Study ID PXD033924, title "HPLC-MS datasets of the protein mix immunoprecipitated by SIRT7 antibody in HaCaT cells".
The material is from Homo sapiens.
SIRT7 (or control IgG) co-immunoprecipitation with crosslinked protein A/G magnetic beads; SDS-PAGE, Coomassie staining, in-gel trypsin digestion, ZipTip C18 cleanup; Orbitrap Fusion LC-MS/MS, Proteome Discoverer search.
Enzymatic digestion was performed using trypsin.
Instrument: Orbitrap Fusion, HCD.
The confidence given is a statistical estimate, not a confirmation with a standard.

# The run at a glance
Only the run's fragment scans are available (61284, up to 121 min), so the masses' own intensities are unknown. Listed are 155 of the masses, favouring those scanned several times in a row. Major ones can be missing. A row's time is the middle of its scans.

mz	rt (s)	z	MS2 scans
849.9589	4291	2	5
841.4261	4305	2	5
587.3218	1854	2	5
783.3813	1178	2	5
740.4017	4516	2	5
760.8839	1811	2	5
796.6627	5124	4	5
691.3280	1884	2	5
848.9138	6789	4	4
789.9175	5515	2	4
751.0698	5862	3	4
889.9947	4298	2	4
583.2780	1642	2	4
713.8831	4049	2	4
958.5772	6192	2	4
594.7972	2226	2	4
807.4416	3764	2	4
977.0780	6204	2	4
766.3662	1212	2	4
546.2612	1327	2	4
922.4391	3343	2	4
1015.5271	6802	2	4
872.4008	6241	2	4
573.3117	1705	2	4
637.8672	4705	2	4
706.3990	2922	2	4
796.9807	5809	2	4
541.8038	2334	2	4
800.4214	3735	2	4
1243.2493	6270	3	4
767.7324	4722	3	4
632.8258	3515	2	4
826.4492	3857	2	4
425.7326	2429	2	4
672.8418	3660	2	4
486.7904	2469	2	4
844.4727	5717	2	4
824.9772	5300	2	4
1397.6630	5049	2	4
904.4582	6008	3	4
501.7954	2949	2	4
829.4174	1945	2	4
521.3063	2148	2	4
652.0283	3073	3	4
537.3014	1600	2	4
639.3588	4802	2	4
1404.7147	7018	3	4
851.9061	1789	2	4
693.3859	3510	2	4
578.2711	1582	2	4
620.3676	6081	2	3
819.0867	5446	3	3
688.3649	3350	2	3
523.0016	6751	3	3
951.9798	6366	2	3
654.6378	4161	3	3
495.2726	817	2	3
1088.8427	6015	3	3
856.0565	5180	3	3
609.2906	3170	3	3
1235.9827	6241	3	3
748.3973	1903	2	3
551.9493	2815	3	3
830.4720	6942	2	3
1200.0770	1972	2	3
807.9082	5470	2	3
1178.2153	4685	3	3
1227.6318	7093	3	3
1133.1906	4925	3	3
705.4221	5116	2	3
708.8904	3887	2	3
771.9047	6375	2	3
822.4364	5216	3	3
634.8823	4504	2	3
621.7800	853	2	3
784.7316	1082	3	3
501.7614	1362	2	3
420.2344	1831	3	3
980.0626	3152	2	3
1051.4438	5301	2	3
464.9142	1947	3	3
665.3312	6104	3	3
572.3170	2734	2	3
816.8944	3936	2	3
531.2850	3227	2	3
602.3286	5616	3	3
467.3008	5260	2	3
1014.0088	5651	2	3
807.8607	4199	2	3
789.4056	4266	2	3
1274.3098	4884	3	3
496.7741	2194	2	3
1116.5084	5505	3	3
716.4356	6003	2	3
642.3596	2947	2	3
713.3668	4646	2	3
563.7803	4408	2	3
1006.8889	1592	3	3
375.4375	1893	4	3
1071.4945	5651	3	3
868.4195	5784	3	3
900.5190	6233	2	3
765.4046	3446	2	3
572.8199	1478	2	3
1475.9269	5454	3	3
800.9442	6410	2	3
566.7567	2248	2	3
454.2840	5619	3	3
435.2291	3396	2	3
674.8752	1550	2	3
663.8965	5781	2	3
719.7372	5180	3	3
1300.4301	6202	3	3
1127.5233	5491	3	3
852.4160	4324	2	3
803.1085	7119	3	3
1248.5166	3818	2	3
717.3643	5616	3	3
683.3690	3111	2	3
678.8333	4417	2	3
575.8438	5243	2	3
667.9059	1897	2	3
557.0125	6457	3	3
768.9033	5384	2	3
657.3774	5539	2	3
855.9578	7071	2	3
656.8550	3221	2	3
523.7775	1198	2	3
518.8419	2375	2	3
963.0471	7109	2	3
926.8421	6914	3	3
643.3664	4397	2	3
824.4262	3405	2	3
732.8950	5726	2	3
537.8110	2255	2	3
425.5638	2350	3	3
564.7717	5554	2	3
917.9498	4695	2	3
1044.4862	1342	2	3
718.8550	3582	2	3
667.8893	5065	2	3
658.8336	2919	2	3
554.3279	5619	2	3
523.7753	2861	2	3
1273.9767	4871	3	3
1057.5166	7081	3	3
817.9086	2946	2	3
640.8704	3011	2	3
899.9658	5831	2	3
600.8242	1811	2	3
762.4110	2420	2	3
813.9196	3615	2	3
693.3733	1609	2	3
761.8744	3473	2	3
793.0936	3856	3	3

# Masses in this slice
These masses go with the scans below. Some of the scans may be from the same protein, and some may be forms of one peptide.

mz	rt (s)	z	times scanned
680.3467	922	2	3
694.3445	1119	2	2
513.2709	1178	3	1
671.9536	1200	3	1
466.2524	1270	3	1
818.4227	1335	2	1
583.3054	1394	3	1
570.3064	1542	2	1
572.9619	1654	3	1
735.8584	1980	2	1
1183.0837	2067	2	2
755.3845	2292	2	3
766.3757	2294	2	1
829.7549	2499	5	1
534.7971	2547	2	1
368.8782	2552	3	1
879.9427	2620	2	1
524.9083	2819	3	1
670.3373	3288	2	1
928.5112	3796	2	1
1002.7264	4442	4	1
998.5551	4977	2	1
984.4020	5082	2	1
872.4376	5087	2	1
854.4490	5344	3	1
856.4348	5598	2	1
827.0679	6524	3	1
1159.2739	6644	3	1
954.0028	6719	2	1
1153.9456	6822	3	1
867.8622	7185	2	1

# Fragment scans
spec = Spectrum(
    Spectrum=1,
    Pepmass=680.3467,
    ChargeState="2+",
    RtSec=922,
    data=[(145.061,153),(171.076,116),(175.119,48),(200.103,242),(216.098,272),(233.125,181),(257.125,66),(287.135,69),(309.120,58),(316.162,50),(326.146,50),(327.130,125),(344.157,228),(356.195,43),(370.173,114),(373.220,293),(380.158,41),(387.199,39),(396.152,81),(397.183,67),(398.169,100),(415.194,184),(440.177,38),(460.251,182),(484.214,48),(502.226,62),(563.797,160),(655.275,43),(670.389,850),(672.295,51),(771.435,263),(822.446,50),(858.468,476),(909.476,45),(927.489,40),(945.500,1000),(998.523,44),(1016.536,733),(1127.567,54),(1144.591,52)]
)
Matches:
- SGAQASSTPLSPTR	0.99
Source protein: Prelamin-A/C (LMNA, P02545)
Annotation: 145.061 b2+, 175.119 y1+, 200.103 int(AQ), 216.098 b3+, 257.125 int(GAQ), 287.135 int(QAS), 316.162 a4+, 326.146 b4-H2O+, 327.130 b4-NH3+, 344.157 b4+, 356.195 y3-NH3+, 373.220 y3+, 387.199 a5+, 397.183 b5-H2O+, 398.169 b5-NH3+, 415.194 b5+, 460.251 y4+, 484.214 b6-H2O+, 502.226 b6+, 563.797 y11-H2O++, 670.389 y6+, 672.295 b8-H2O+, 771.435 y7+, 858.468 y8+, 927.489 y9-H2O+, 945.500 y9+, 998.523 y10-H2O+, 1016.536 y10+, 1127.567 y11-NH3+, 1144.591 y11+

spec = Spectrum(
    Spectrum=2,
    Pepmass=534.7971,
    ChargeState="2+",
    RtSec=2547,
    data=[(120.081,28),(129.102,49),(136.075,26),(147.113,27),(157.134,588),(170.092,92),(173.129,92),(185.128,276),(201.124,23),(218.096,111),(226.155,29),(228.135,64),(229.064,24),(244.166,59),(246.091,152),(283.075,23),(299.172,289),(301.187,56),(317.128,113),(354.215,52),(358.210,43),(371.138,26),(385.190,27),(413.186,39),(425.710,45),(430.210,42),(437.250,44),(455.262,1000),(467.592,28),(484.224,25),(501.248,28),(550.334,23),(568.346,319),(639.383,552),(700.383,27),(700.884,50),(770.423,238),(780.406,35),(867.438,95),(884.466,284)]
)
Matches:
- ALNMAIPGGPK	0.99
Source protein: Pre-mRNA-processing-splicing factor 8 (PRPF8, Q6P2Q9)
Annotation: 129.102 y1-H2O+, 147.113 y1+, 157.134 a2+, 185.128 b2+, 218.096 int(NM-CO), 226.155 y2-H2O+, 228.135 y5++, 244.166 y2+, 246.091 int(NM), 299.172 b3+, 301.187 y3+, 317.128 int(NMA), 358.210 y4+, 413.186 b4-NH3+, 430.210 b4+, 455.262 y5+, 484.224 b5-NH3+, 501.248 b5+, 568.346 y6+, 639.383 y7+, 770.423 y8+, 867.438 y9-NH3+, 884.466 y9+

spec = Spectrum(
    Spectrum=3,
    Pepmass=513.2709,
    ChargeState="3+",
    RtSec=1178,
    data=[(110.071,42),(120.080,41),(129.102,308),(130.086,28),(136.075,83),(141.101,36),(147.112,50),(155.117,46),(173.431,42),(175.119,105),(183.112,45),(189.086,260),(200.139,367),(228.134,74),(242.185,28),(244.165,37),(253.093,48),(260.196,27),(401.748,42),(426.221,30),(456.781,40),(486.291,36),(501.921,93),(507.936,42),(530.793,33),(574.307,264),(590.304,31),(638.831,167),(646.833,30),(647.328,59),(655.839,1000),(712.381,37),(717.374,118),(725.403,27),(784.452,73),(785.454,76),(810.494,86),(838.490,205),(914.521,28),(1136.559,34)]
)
Matches:
- NIYSEELRETKR	0.99
Source protein: Prelamin-A/C (LMNA, P02545)
Annotation: 136.075 immonium Y, 175.119 y1+, 200.139 a2+, 228.134 b2+, 401.748 y6++, 530.793 y8++, 574.307 y9++, 646.833 y10-H2O++, 647.328 y10-NH3++, 655.839 y10++, 712.381 y11++

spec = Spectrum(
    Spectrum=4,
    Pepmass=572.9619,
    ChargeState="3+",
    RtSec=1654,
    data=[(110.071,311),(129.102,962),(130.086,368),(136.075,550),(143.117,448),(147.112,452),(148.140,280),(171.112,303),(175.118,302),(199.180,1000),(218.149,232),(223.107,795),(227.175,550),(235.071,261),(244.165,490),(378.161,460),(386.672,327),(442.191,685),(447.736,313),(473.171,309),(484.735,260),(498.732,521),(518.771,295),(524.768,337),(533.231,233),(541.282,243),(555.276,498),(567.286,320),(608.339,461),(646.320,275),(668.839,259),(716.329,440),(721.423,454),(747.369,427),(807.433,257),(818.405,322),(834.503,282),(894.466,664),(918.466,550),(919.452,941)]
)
Matches:
- C[+71.0371]KAEHDQLLLNYAK	0.90
Source protein: Lamin-B1 (LMNB1, P20700)
Annotation: 110.071 immonium H, 129.102 y1-H2O+, 130.086 y1-NH3+, 136.075 immonium Y, 147.112 y1+, 218.149 y2+, 378.161 b6++, 442.191 b7++, 498.732 b8++, 555.276 b9++, 567.286 precursor-NH3+++, 608.339 y5+, 668.839 b11++, 721.423 y6+, 834.503 y7+

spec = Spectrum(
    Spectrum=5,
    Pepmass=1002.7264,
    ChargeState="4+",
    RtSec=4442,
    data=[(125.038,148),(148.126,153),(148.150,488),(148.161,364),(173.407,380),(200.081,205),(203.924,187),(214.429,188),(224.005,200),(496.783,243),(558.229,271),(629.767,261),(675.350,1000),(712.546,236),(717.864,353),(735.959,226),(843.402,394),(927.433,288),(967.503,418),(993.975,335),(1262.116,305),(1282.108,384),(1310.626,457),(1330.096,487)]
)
Matches:
- EGSHFPGPFMTSIGPAESHPHTPQMPPSTPSSSFLTTK as its M+1 isotope	0.35
- EGSHFPGPFMTSIGPAESHPHTPQ[Deamidated]MPPSTPSSSFLTTK	0.20
Source protein: Gamma-interferon-inducible protein 16 (IFI16, Q16666), if the peptide is right
Annotation under the best match: 558.229 b5+, 675.350 y13++, 967.503 y9+

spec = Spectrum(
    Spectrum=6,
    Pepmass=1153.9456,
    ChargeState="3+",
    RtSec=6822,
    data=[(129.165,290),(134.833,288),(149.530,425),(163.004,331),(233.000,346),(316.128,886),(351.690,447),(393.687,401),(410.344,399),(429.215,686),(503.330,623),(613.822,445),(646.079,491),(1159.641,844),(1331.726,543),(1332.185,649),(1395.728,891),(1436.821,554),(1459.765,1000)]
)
Matches:
- WELLQQMNVGTRPIN[Deamidated]LEPIFQGYIDSLKR	0.55
- WELLQQMNVGTRPINLEPIFQ[Deamidated]GYIDSLKR	0.15
Source protein: Keratin, type II cytoskeletal 2 epidermal (KRT2, P35908) (or a close relative), if the peptide is right
Annotation under the best match: 316.128 b2+, 429.215 b3+, 503.330 y4+, 613.822 y10++, 1159.641 y20++, 1331.726 y23++, 1395.728 y24++, 1459.765 y25++

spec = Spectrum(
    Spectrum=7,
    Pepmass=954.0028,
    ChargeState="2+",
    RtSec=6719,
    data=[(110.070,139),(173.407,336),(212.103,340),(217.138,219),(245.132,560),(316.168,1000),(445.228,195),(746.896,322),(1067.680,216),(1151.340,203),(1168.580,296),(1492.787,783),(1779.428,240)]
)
Matches:
- LMAVPNLFMLETVDSVK	0.90
Source protein: Pyridoxal phosphate homeostasis protein (PLPBP, O94903)
Annotation: 212.103 int(PN), 217.138 a2+, 245.132 b2+, 316.168 b3+, 746.896 y13++, 1168.580 y10+, 1492.787 y13+

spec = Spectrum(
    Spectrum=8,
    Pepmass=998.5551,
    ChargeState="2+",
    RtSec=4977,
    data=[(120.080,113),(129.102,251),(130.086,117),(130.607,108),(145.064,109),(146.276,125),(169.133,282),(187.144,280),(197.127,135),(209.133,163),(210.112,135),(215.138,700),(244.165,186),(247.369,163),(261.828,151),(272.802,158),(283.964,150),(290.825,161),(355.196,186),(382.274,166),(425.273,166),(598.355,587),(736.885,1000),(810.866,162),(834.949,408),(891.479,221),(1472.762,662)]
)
Matches:
- TLLPVPSFEDVSIPEKPK	0.90
Source protein: Large ribosomal subunit protein uL16m (MRPL16, Q9NX20)
Annotation: 120.080 immonium F, 129.102 y1-H2O+, 130.086 y1-NH3+, 187.144 a2+, 197.127 b2-H2O+, 215.138 b2+, 244.165 y2+, 355.196 int(PEK), 425.273 b4+, 598.355 y5+, 736.885 y13++, 834.949 y15++, 891.479 y16++, 1472.762 y13+

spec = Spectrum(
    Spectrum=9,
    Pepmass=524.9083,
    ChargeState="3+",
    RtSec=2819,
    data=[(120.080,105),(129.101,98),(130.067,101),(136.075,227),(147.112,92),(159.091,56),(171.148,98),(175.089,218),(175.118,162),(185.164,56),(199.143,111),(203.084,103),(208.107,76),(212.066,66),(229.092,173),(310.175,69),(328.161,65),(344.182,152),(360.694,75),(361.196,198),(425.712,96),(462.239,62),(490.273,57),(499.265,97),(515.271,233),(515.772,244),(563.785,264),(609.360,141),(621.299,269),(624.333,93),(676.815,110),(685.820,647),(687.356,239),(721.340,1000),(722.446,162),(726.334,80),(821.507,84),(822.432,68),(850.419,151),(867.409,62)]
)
Matches:
- MAEDELFNRYER	0.99
Source protein: Nuclear pore complex protein Nup107 (NUP107, P57740)
Annotation: 120.080 immonium F, 136.075 immonium Y, 175.089 a2+, 175.118 y1+, 203.084 b2+, 499.265 y7++, 563.785 y8++, 621.299 y9++, 676.815 y10-H2O++, 685.820 y10++, 721.340 y11++, 867.409 y6-NH3+
Probable second peptide in the scan: NNVLVLYSK, 2+, precursor 525.30. Ions: 147.112 y1+, 229.092 b2+, 328.161 b3+, 609.360 y5+, 722.446 y6+, 821.507 y7+

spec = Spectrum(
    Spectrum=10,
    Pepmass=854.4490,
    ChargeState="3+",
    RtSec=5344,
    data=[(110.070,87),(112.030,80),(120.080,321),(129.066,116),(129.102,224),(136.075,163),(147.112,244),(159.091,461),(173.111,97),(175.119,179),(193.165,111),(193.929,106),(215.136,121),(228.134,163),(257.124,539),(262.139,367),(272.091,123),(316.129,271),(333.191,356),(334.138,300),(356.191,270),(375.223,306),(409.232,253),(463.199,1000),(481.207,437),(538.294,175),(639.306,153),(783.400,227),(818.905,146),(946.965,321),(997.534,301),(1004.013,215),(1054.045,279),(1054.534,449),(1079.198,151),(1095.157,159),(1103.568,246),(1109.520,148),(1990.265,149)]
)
Matches:
- AGQVVTIWAAGAGATHS[Formyl]PPTDLVWK	0.15
- AGQVVTIWAAGAGATHSPPT[Formyl]DLVWK	0.10
- AGQVVTIWAAGAGAT[Formyl]HSPPTDLVWK	0.10
Source protein: Prelamin-A/C (LMNA, P02545), if the peptide is right
Annotation under the best match: 110.070 immonium H, 129.066 b2+, 129.102 y1-H2O+, 147.112 y1+, 159.091 immonium W, 257.124 b3+, 333.191 y2+, 356.191 b4+, 538.294 b6-H2O+, 946.965 y18++, 997.534 b10+, 1054.045 y20++, 1103.568 y21++

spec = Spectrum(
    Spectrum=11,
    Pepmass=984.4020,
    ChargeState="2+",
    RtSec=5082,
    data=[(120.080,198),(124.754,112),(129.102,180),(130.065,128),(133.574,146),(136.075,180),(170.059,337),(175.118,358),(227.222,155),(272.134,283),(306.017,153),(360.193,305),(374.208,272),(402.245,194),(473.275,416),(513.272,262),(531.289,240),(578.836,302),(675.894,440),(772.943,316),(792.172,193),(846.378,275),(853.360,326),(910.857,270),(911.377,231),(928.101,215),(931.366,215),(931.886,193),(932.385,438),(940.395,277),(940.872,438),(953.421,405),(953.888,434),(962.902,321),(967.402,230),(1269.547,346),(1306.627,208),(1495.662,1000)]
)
Matches: none found

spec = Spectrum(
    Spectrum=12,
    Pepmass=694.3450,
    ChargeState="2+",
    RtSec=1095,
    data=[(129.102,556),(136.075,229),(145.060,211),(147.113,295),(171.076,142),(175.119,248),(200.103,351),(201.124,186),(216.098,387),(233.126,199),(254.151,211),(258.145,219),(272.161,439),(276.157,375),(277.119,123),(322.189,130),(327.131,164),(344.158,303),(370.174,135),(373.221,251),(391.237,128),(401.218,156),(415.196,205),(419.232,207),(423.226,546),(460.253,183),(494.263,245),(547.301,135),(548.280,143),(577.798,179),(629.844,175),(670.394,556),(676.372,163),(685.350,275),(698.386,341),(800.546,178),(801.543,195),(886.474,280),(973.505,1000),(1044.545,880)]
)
Compared with scan 1, the neutral mass is about 28.00 Da heavier. Recurring here: scan 1's b2+, b3+, b4+, b5+, y1+, y3+, y4+ and y6+. Shifted by that mass: scan 1's y8+ to 886.474, y9+ to 973.505, y10+ to 1044.545.
Matches:
- SGAQASS[Formyl]TPLSPTR	0.60
- SGAQASST[Formyl]PLSPTR	0.30
Source protein: Prelamin-A/C (LMNA, P02545)
Annotation under the best match: 145.060 b2+, 175.119 y1+, 200.103 int(AQ), 201.124 int(LS), 216.098 b3+, 327.131 b4-NH3+, 344.158 b4+, 373.221 y3+, 415.196 b5+, 460.253 y4+, 577.798 y11-H2O++, 670.394 y6+, 685.350 precursor-H2O++, 886.474 y8+, 973.505 y9+, 1044.545 y10+

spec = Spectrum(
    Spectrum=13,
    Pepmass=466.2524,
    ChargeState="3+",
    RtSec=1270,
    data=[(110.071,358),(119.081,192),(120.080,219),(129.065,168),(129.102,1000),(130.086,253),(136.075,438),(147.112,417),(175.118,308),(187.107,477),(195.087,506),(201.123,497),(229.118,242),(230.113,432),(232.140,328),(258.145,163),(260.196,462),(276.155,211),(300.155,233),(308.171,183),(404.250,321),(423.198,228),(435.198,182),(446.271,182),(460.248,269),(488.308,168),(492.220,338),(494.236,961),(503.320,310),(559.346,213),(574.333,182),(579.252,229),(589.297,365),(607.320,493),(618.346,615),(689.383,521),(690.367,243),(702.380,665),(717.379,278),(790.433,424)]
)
Matches:
- GHLDALTADVKEK	0.99
Source protein: Nuclear pore complex protein Nup107 (NUP107, P57740)
Annotation: 110.071 immonium H, 129.102 y1-H2O+, 130.086 y1-NH3+, 147.112 y1+, 195.087 b2+, 201.123 int(LD-CO), 229.118 int(LD), 258.145 y2-H2O+, 276.155 y2+, 300.155 int(LDA), 308.171 b3+, 404.250 y3+, 423.198 b4+, 460.248 precursor-H2O+++, 494.236 b5+, 503.320 y4+, 607.320 b6+, 618.346 y5+, 689.383 y6+, 790.433 y7+

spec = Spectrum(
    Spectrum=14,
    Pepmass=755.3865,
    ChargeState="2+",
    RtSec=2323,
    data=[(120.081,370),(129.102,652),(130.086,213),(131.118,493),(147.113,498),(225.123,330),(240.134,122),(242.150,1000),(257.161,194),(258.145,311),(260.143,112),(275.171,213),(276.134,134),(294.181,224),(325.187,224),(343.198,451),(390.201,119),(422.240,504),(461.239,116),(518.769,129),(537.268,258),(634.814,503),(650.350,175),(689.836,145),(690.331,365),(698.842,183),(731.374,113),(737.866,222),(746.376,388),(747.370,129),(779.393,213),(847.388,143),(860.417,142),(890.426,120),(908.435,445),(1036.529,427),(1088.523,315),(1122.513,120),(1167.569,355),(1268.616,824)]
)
Matches:
- LQTMKEELDFQK	0.99
Source protein: Prelamin-A/C (LMNA, P02545)
Annotation: 120.081 immonium F, 129.102 y1-H2O+, 130.086 y1-NH3+, 147.113 y1+, 225.123 b2-NH3+, 242.150 b2+, 257.161 y2-H2O+, 258.145 y2-NH3+, 260.143 int(MK), 275.171 y2+, 276.134 int(FQ), 325.187 b3-H2O+, 343.198 b3+, 390.201 y6++, 422.240 y3+, 518.769 y8++, 537.268 y4+, 634.814 y10++, 650.350 y5+, 689.836 y11-H2O++, 690.331 y11-NH3++, 698.842 y11++, 731.374 b6+, 746.376 precursor-H2O++, 779.393 y6+, 860.417 b7+, 890.426 y7-H2O+, 908.435 y7+, 1036.529 y8+, 1088.523 b9+, 1167.569 y9+, 1268.616 y10+

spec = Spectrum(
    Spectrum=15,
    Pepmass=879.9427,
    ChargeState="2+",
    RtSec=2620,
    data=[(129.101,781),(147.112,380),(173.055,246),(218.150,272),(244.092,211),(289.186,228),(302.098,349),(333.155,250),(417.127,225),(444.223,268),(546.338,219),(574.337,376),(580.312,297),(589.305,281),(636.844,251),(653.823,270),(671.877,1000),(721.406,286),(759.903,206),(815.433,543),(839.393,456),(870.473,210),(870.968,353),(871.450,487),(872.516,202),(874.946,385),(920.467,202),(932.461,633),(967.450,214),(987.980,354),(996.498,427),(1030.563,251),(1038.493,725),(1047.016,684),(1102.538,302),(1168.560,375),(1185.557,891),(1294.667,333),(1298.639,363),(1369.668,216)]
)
Matches:
- KFNALFAQGNYSEAAK	0.99
Source protein: Clathrin heavy chain 1 (CLTC, Q00610)
Annotation: 129.101 y1-H2O+, 147.112 y1+, 218.150 y2+, 289.186 y3+, 333.155 int(FNA), 444.223 b4-NH3+, 546.338 a5+, 574.337 b5+, 721.406 b6+, 839.393 y8+, 967.450 y9+, 1038.493 y10+, 1185.557 y11+, 1298.639 y12+, 1369.668 y13+

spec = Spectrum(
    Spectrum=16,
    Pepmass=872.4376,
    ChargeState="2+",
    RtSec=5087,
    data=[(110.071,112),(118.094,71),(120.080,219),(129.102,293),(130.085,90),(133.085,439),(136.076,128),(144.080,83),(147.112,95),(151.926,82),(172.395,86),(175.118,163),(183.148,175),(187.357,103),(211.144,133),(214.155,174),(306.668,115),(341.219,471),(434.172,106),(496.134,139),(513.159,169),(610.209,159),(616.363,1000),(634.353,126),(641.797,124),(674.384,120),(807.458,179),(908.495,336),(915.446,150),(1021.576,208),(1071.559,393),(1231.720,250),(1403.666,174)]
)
Matches:
- [Gln->pyro-Glu]-QNGDDPLLTYRFPPK	0.99
Source protein: Prelamin-A/C (LMNA, P02545)
Annotation: 120.080 immonium F, 129.102 y1-H2O+, 130.085 y1-NH3+, 136.076 immonium Y, 147.112 y1+, 183.148 int(PL-CO), 211.144 int(PL), 341.219 y3+, 496.134 b5-NH3+, 513.159 b5+, 610.209 b6+, 616.363 y10++, 807.458 y6+, 908.495 y7+, 1021.576 y8+, 1231.720 y10+, 1403.666 b12+

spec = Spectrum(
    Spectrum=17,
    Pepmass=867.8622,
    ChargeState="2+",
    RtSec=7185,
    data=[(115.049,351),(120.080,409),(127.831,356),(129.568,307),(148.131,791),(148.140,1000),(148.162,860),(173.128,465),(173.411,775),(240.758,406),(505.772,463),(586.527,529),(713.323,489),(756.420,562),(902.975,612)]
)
Matches:
- NSGETTETSDGM[Oxidation]NFTK	0.60
Source protein: Protein prune homolog 2 (PRUNE2, Q8WUY3), if the peptide is right
Annotation: 120.080 immonium F, 713.323 y6+

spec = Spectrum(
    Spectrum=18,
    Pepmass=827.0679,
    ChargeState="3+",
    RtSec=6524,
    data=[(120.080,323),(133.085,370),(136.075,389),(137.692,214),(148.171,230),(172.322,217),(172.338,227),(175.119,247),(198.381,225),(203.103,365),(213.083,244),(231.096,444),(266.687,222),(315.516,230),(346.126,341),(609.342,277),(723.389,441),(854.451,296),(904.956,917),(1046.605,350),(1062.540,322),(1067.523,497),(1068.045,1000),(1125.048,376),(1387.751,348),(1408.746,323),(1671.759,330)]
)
Matches:
- TEDPDLPAFYFDPLINPISHR + a sodium ion in place of a proton (+21.982 Da) (site open)	0.40
Source protein: Pre-mRNA-processing-splicing factor 8 (PRPF8, Q6P2Q9), if the peptide is right
Annotation: 120.080 immonium F, 136.075 immonium Y, 175.119 y1+, 203.103 a2+, 213.083 b2-H2O+, 231.096 b2+, 346.126 b3+, 609.342 y5+, 723.389 y6+, 904.956 y15++, 1046.605 y9+, 1067.523 y18++, 1125.048 y19++

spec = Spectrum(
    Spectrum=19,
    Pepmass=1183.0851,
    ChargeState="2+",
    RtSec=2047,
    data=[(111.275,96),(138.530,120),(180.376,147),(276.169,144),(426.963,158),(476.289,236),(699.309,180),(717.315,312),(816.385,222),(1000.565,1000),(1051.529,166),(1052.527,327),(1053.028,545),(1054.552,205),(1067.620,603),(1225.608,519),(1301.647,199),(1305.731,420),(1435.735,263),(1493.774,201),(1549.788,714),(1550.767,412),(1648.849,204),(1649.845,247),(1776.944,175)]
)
Matches:
- ASASGSGAQVGGPISSGSSASSVTVTR	0.90
Source protein: Prelamin-A/C (LMNA, P02545)
Annotation: 276.169 y2+, 476.289 y4+, 699.309 b9-H2O+, 717.315 b9+, 816.385 b10+, 1051.529 y11+, 1225.608 y13+, 1435.735 y15+, 1549.788 y17+, 1648.849 y18+, 1649.845 y18+ M+1, 1776.944 y19+

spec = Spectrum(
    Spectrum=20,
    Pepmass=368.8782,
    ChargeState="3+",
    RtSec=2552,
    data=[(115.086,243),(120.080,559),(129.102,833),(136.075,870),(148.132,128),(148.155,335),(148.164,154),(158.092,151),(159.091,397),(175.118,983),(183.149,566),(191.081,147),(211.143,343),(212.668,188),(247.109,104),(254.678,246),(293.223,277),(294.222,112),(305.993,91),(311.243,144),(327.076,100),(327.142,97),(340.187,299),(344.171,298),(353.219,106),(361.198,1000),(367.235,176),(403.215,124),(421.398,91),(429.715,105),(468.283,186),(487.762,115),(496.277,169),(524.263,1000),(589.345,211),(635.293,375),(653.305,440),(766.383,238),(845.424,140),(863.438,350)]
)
Matches:
- LKPLEYWR	0.99
Source protein: Centromere protein C (CENPC, Q03188)
Annotation: 136.075 immonium Y, 158.092 y1-NH3+, 159.091 immonium W, 175.118 y1+, 183.149 int(PL-CO), 211.143 int(PL), 311.243 a3+, 340.187 int(PLE), 344.171 y2-NH3+, 361.198 y2+, 468.283 int(KPLE), 487.762 y7-NH3++, 496.277 y7++, 524.263 y3+, 635.293 y4-H2O+, 653.305 y4+, 766.383 y5+, 845.424 y6-H2O+, 863.438 y6+

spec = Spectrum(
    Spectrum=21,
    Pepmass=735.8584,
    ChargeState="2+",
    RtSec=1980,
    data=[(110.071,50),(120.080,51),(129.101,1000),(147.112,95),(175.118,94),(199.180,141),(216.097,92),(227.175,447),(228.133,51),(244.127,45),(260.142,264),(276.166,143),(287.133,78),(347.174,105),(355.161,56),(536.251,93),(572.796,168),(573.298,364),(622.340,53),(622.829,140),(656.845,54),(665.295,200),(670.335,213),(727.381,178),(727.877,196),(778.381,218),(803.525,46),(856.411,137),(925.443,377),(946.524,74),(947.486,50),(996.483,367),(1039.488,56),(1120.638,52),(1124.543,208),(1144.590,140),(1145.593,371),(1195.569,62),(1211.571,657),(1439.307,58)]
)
Matches:
- MKSQAFIEMETR	0.99
Source protein: Matrin-3 (MATR3, P43243)
Annotation: 120.080 immonium F, 175.118 y1+, 216.097 int(SQ), 260.142 b2+, 276.166 y2+, 287.133 int(SQA), 347.174 b3+, 536.251 y4+, 665.295 y5+, 670.335 y11++, 778.381 y6+, 925.443 y7+, 996.483 y8+, 1124.543 y9+, 1211.571 y10+

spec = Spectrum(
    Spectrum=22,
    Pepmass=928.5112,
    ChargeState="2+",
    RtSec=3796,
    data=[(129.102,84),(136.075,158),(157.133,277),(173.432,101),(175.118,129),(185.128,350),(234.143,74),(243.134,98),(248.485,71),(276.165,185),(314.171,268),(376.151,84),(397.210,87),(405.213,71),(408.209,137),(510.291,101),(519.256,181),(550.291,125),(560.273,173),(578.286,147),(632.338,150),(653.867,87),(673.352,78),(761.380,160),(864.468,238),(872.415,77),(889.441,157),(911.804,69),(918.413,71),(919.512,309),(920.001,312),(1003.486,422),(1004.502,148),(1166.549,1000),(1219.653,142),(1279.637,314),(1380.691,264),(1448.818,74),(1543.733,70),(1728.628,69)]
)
Matches:
- KPAGPSVSELIVQAASSSK	0.90
Source protein: Histone H1.1 (H1-1, Q02539)
Annotation: 129.102 y1-H2O+, 234.143 y2+, 408.209 y4+, 550.291 y6+, 653.867 b13++, 864.468 y18++, 919.512 precursor-H2O++, 920.001 precursor-NH3++, 1219.653 y12+, 1448.818 b15+
Probable second peptide in the scan: ALEYTIYNQELNETR, 2+, precursor 928.96. Ions: 175.118 y1+, 185.128 b2+, 276.165 y2+, 314.171 b3+, 519.256 y4+, 578.286 b5+, 632.338 y5+, 761.380 y6+, 889.441 y7+, 1003.486 y8+, 1166.549 y9+, 1543.733 y12+

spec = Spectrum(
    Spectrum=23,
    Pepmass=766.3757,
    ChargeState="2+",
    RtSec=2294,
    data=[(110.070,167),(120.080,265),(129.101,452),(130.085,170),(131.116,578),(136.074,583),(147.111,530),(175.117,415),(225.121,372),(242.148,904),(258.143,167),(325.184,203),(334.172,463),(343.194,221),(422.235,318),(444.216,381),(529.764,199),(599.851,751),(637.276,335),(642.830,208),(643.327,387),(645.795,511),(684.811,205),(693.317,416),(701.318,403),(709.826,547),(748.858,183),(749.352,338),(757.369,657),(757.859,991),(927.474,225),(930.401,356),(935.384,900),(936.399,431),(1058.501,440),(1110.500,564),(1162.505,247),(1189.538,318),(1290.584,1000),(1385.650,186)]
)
Against scan 14, the neutral mass is about 21.98 Da heavier. Recurring here: that scan's b2+, b3+, y1+ and y3+. Moved by the same mass: that scan's b9+ to 1110.500, y7+ to 930.401, y8+ to 1058.501, y9+ to 1189.538, y10+ to 1290.584.
Matches:
- LQTMKEELDFQK plus a sodium ion in place of a proton (+21.982 Da), site not determined	0.90
Source protein: Prelamin-A/C (LMNA, P02545)
Annotation: 120.080 immonium F, 129.101 y1-H2O+, 130.085 y1-NH3+, 147.111 y1+, 225.121 b2-NH3+, 242.148 b2+, 258.143 y2-NH3+, 325.184 b3-H2O+, 343.194 b3+, 422.235 y3+, 645.795 y10++, 693.317 b11++, 701.318 y11-NH3++, 709.826 y11++, 757.369 precursor-H2O++, 757.859 precursor-NH3++, 930.401 y7+, 1058.501 y8+, 1110.500 b9+, 1189.538 y9+, 1290.584 y10+

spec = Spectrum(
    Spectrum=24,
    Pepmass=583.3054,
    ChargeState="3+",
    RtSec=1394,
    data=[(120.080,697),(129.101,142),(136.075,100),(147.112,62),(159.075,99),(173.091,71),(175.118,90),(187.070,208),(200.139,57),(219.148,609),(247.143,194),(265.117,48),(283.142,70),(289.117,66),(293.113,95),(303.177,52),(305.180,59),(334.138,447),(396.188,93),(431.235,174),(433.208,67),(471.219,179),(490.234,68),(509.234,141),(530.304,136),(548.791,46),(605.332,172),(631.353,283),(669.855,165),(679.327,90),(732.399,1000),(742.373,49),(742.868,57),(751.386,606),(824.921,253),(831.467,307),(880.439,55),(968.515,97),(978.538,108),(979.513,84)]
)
Matches:
- VFYELQHSDKPVGTK	0.99
Source protein: Ubiquitin carboxyl-terminal hydrolase 7 (USP7, Q93009)
Annotation: 120.080 immonium F, 129.101 y1-H2O+, 136.075 immonium Y, 147.112 y1+, 159.075 int(GT), 219.148 a2+, 247.143 b2+, 265.117 int(YE-CO), 293.113 int(YE), 305.180 y3+, 548.791 y10++, 605.332 y11++, 669.855 y12++, 742.373 b13-NH3++, 742.868 y13-NH3++, 751.386 y13++, 824.921 y14++, 831.467 y8+, 968.515 y9+
Probable second peptide in the scan: GEFVTTVQQR, 2+, precursor 582.80. Ions: 175.118 y1+, 187.070 b2+, 303.177 y2+, 334.138 b3+, 431.235 y3+, 433.208 b4+, 530.304 y4+, 631.353 y5+, 732.399 y6+, 978.538 y8+

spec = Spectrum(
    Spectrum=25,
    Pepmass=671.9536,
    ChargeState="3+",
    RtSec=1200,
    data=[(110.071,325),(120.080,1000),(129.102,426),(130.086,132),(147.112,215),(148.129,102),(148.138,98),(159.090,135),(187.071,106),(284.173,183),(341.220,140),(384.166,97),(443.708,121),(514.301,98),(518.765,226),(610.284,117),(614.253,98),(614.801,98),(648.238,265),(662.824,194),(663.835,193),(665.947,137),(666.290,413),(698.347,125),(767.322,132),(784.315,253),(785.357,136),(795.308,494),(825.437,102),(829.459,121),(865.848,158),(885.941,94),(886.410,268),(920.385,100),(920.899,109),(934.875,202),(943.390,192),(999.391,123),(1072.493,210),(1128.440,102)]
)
Matches:
- C[+71.0371]RDDSFFGETSHNYHK	0.90
Source protein: Matrin-3 (MATR3, P43243)
Annotation: 110.071 immonium H, 120.080 immonium F, 129.102 y1-H2O+, 130.086 y1-NH3+, 147.112 y1+, 187.071 int(GE), 284.173 y2+, 443.708 y7++, 610.284 y10++, 648.238 b5+, 665.947 precursor-H2O+++, 666.290 precursor-NH3+++, 698.347 y5+, 784.315 b13++, 785.357 y6+, 795.308 b6+, 865.848 b14++, 886.410 y7+, 999.391 b8+, 1072.493 y9+, 1128.440 b9+

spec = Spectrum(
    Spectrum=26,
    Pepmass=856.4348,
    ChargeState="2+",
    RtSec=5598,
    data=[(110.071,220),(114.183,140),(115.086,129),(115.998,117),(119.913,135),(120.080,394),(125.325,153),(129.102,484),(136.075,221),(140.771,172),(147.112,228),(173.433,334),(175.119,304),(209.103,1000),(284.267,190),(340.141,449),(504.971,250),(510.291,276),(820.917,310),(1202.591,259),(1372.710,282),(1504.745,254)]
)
Matches:
- AHMGMFTELAILYSK	0.65
Source protein: Clathrin heavy chain 1 (CLTC, Q00610) (or a close relative), if the peptide is right
Annotation: 110.071 immonium H, 120.080 immonium F, 129.102 y1-H2O+, 136.075 immonium Y, 147.112 y1+, 209.103 b2+, 340.141 b3+, 510.291 y4+, 820.917 y14++, 1202.591 b11+, 1372.710 y12+

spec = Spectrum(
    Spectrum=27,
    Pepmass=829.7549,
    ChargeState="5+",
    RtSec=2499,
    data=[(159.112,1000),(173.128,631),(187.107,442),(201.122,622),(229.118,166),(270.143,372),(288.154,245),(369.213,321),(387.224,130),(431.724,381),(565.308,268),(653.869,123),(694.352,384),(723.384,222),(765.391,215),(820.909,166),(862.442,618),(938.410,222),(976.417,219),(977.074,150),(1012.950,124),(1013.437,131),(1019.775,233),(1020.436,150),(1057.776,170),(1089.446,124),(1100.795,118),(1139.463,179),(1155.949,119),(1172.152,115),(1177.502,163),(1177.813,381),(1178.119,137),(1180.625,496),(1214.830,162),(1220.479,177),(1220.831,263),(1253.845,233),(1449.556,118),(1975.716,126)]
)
Matches:
- SVTVVEDDEDEDGDDLLHHHHGSHC[+71.0371]SSSGDPAEYNLR	0.90
Source protein: Prelamin-A/C (LMNA, P02545)
Annotation: 159.112 a2+, 173.128 int(VT-CO), 187.107 b2+, 201.122 int(VT), 229.118 int(VE), 270.143 b3-H2O+, 288.154 b3+, 369.213 b4-H2O+, 387.224 b4+, 431.724 y7++, 565.308 y4+, 694.352 y5+, 765.391 y6+, 862.442 y7+, 976.417 y26+++, 1012.950 y18++, 1057.776 y28+++, 1089.446 b10+, 1100.795 y29+++, 1220.479 y32+++

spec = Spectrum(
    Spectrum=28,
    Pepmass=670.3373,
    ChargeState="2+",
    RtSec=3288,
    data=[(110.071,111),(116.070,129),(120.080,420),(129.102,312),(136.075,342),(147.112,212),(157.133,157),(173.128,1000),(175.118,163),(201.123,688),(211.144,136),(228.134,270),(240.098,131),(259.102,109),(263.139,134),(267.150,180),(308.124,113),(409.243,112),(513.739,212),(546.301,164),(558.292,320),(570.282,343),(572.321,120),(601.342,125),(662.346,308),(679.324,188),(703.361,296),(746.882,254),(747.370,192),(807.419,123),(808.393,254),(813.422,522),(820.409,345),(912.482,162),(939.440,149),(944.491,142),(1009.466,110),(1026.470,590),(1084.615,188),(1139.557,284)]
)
Matches:
- SIISMFDRENK	0.99
Source protein: Programmed cell death protein 6 (PDCD6, O75340)
Annotation: 120.080 immonium F, 129.102 y1-H2O+, 147.112 y1+, 173.128 a2+, 201.123 b2+, 513.739 y8++, 546.301 y4+, 570.282 y9++, 808.393 y6+, 939.440 y7+, 1026.470 y8+, 1139.557 y9+

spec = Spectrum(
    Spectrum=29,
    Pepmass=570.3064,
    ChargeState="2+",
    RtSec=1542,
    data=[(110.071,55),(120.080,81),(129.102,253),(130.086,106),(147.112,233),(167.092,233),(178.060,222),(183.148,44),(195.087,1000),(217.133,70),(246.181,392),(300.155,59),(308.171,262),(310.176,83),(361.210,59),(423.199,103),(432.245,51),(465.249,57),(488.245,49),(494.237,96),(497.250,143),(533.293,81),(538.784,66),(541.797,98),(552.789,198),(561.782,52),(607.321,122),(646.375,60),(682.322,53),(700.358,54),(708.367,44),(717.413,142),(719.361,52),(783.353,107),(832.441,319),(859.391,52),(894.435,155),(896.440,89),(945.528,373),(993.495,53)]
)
Against scan 13, the neutral mass is about 257.14 Da lighter. Recurring here: that scan's b2+, b3+, b4+, b5+, b6+ and y1+. Moved by the same mass: that scan's y4+ to 246.181 (y2+ here), y5+ to 361.210 (y3+ here), y6+ to 432.245 (y4+ here), y7+ to 533.293 (y5+ here).
Matches:
- GHLDALTADVK	0.99
Source protein: Nuclear pore complex protein Nup107 (NUP107, P57740)
Annotation: 110.071 immonium H, 129.102 y1-H2O+, 130.086 y1-NH3+, 147.112 y1+, 167.092 a2+, 195.087 b2+, 246.181 y2+, 300.155 int(LDA), 308.171 b3+, 361.210 y3+, 423.199 b4+, 432.245 y4+, 488.245 b10-H2O++, 494.237 b5+, 497.250 b10++, 533.293 y5+, 541.797 y10++, 607.321 b6+, 646.375 y6+, 708.367 b7+, 717.413 y7+, 832.441 y8+, 894.435 b9+, 945.528 y9+, 993.495 b10+

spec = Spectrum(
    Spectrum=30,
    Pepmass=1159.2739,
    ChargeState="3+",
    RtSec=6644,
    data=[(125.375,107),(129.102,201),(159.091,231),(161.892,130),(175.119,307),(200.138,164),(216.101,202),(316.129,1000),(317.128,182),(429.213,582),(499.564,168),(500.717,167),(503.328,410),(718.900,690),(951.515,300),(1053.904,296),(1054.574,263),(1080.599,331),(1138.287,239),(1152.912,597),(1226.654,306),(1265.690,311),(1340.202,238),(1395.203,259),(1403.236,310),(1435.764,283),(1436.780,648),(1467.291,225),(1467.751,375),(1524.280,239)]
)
Matches:
- WELLQ[Deamidated]QM[Oxidation]NVGTRPINLEPIFQGYIDSLKR	0.35
Source protein: Keratin, type II cytoskeletal 2 epidermal (KRT2, P35908) (or a close relative), if the peptide is right
Annotation: 159.091 immonium W, 175.119 y1+, 200.138 y3-NH3++, 316.129 b2+, 429.213 b3+, 503.328 y4+, 718.900 y12++, 951.515 y8+, 1226.654 y10+, 1265.690 y22++, 1403.236 y24++, 1435.764 y25-CH4SO++, 1436.780 y12+, 1467.751 y25++, 1524.280 y26++

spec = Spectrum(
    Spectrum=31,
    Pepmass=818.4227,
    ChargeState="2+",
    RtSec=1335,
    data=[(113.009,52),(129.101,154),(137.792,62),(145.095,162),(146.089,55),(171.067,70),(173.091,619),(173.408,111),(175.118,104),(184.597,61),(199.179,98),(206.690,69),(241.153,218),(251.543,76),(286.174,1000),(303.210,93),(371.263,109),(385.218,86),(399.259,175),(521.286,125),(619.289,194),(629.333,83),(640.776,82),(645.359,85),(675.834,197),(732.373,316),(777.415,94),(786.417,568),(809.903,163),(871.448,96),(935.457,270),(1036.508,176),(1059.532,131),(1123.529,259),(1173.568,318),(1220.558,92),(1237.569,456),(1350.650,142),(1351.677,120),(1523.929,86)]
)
Matches:
- TALINSTGEEVAM[Oxidation]RK	0.99
Source protein: Prelamin-A/C (LMNA, P02545)
Annotation: 129.101 y1-H2O+, 145.095 a2+, 173.091 b2+, 286.174 b3+, 303.210 y2+, 371.263 a4+, 399.259 b4+, 521.286 y4+, 619.289 y11++, 675.834 y12++, 732.373 y13++, 786.417 precursor-CH4SO++, 809.903 precursor-NH3++, 935.457 y8+, 1036.508 y9+, 1059.532 y10-CH4SO+, 1123.529 y10+, 1173.568 y11-CH4SO+, 1220.558 y11-NH3+, 1237.569 y11+, 1350.650 y12+

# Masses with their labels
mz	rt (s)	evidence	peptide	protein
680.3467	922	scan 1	SGAQASSTPLSPTR	LMNA
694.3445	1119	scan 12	SGAQASS[Formyl]TPLSPTR (site uncertain)	LMNA
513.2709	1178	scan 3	NIYSEELRETKR	LMNA
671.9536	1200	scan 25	C[+71.0371]RDDSFFGETSHNYHK	MATR3
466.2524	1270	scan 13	GHLDALTADVKEK	NUP107
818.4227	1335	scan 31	TALINSTGEEVAM[Oxidation]RK	LMNA
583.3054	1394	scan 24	VFYELQHSDKPVGTK	USP7
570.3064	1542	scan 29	GHLDALTADVK	NUP107
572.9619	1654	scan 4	C[+71.0371]KAEHDQLLLNYAK	LMNB1
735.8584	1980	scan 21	MKSQAFIEMETR	MATR3
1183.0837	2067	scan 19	ASASGSGAQVGGPISSGSSASSVTVTR	LMNA
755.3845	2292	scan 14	LQTMKEELDFQK	LMNA
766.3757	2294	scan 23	LQTMKEELDFQK + a sodium ion in place of a proton (+21.982 Da) (site open)	LMNA
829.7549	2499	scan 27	SVTVVEDDEDEDGDDLLHHHHGSHC[+71.0371]SSSGDPAEYNLR	LMNA
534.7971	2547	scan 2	ALNMAIPGGPK	PRPF8
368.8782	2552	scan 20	LKPLEYWR	CENPC
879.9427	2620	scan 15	KFNALFAQGNYSEAAK	CLTC
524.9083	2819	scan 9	MAEDELFNRYER	NUP107
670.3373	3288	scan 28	SIISMFDRENK	PDCD6
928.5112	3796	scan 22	KPAGPSVSELIVQAASSSK	H1-1
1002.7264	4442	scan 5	EGSHFPGPFMTSIGPAESHPHTPQMPPSTPSSSFLTTK as its M+1 isotope (only a guess)	IFI16, if the peptide is right
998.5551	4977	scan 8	TLLPVPSFEDVSIPEKPK	MRPL16
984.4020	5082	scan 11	not assigned	-
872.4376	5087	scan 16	[Gln->pyro-Glu]-QNGDDPLLTYRFPPK	LMNA
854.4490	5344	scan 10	AGQVVTIWAAGAGATHS[Formyl]PPTDLVWK (only a guess)	LMNA, if the peptide is right
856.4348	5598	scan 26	AHMGMFTELAILYSK (uncertain)	CLTC (or a close relative), if the peptide is right
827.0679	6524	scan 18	TEDPDLPAFYFDPLINPISHR and a sodium ion in place of a proton (+21.982 Da), position not fixed by the fragments (only a guess)	PRPF8, if the peptide is right
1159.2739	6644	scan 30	WELLQ[Deamidated]QM[Oxidation]NVGTRPINLEPIFQGYIDSLKR (only a guess)	KRT2 (or a close relative), if the peptide is right
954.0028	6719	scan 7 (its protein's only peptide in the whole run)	LMAVPNLFMLETVDSVK	PLPBP (rests on one peptide)
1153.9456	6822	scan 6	WELLQQMNVGTRPIN[Deamidated]LEPIFQGYIDSLKR (uncertain)	KRT2 (or a close relative), if the peptide is right
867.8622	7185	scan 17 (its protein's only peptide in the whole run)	NSGETTETSDGM[Oxidation]NFTK (uncertain)	PRUNE2, if the peptide is right (rests on one peptide)

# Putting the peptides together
- Scans 1, 3, 12, 14, 16, 19, 23, 27 and 31: 7 peptides of Prelamin-A/C (LMNA, P02545). These scans cover residues 12-25, 197-220, 472-486, 528-542, 546-582 and 598-624 of its 664 residues. Scan 10 may belong here too.
- Scans 9, 13 and 29: 3 peptides of Nuclear pore complex protein Nup107 (NUP107, P57740). These scans cover residues 414-425 and 804-816 of its 925 residues.
- Scans 21 and 25: 2 peptides of Matrin-3 (MATR3, P43243). These scans cover residues 230-245 and 531-542 of its 847 residues.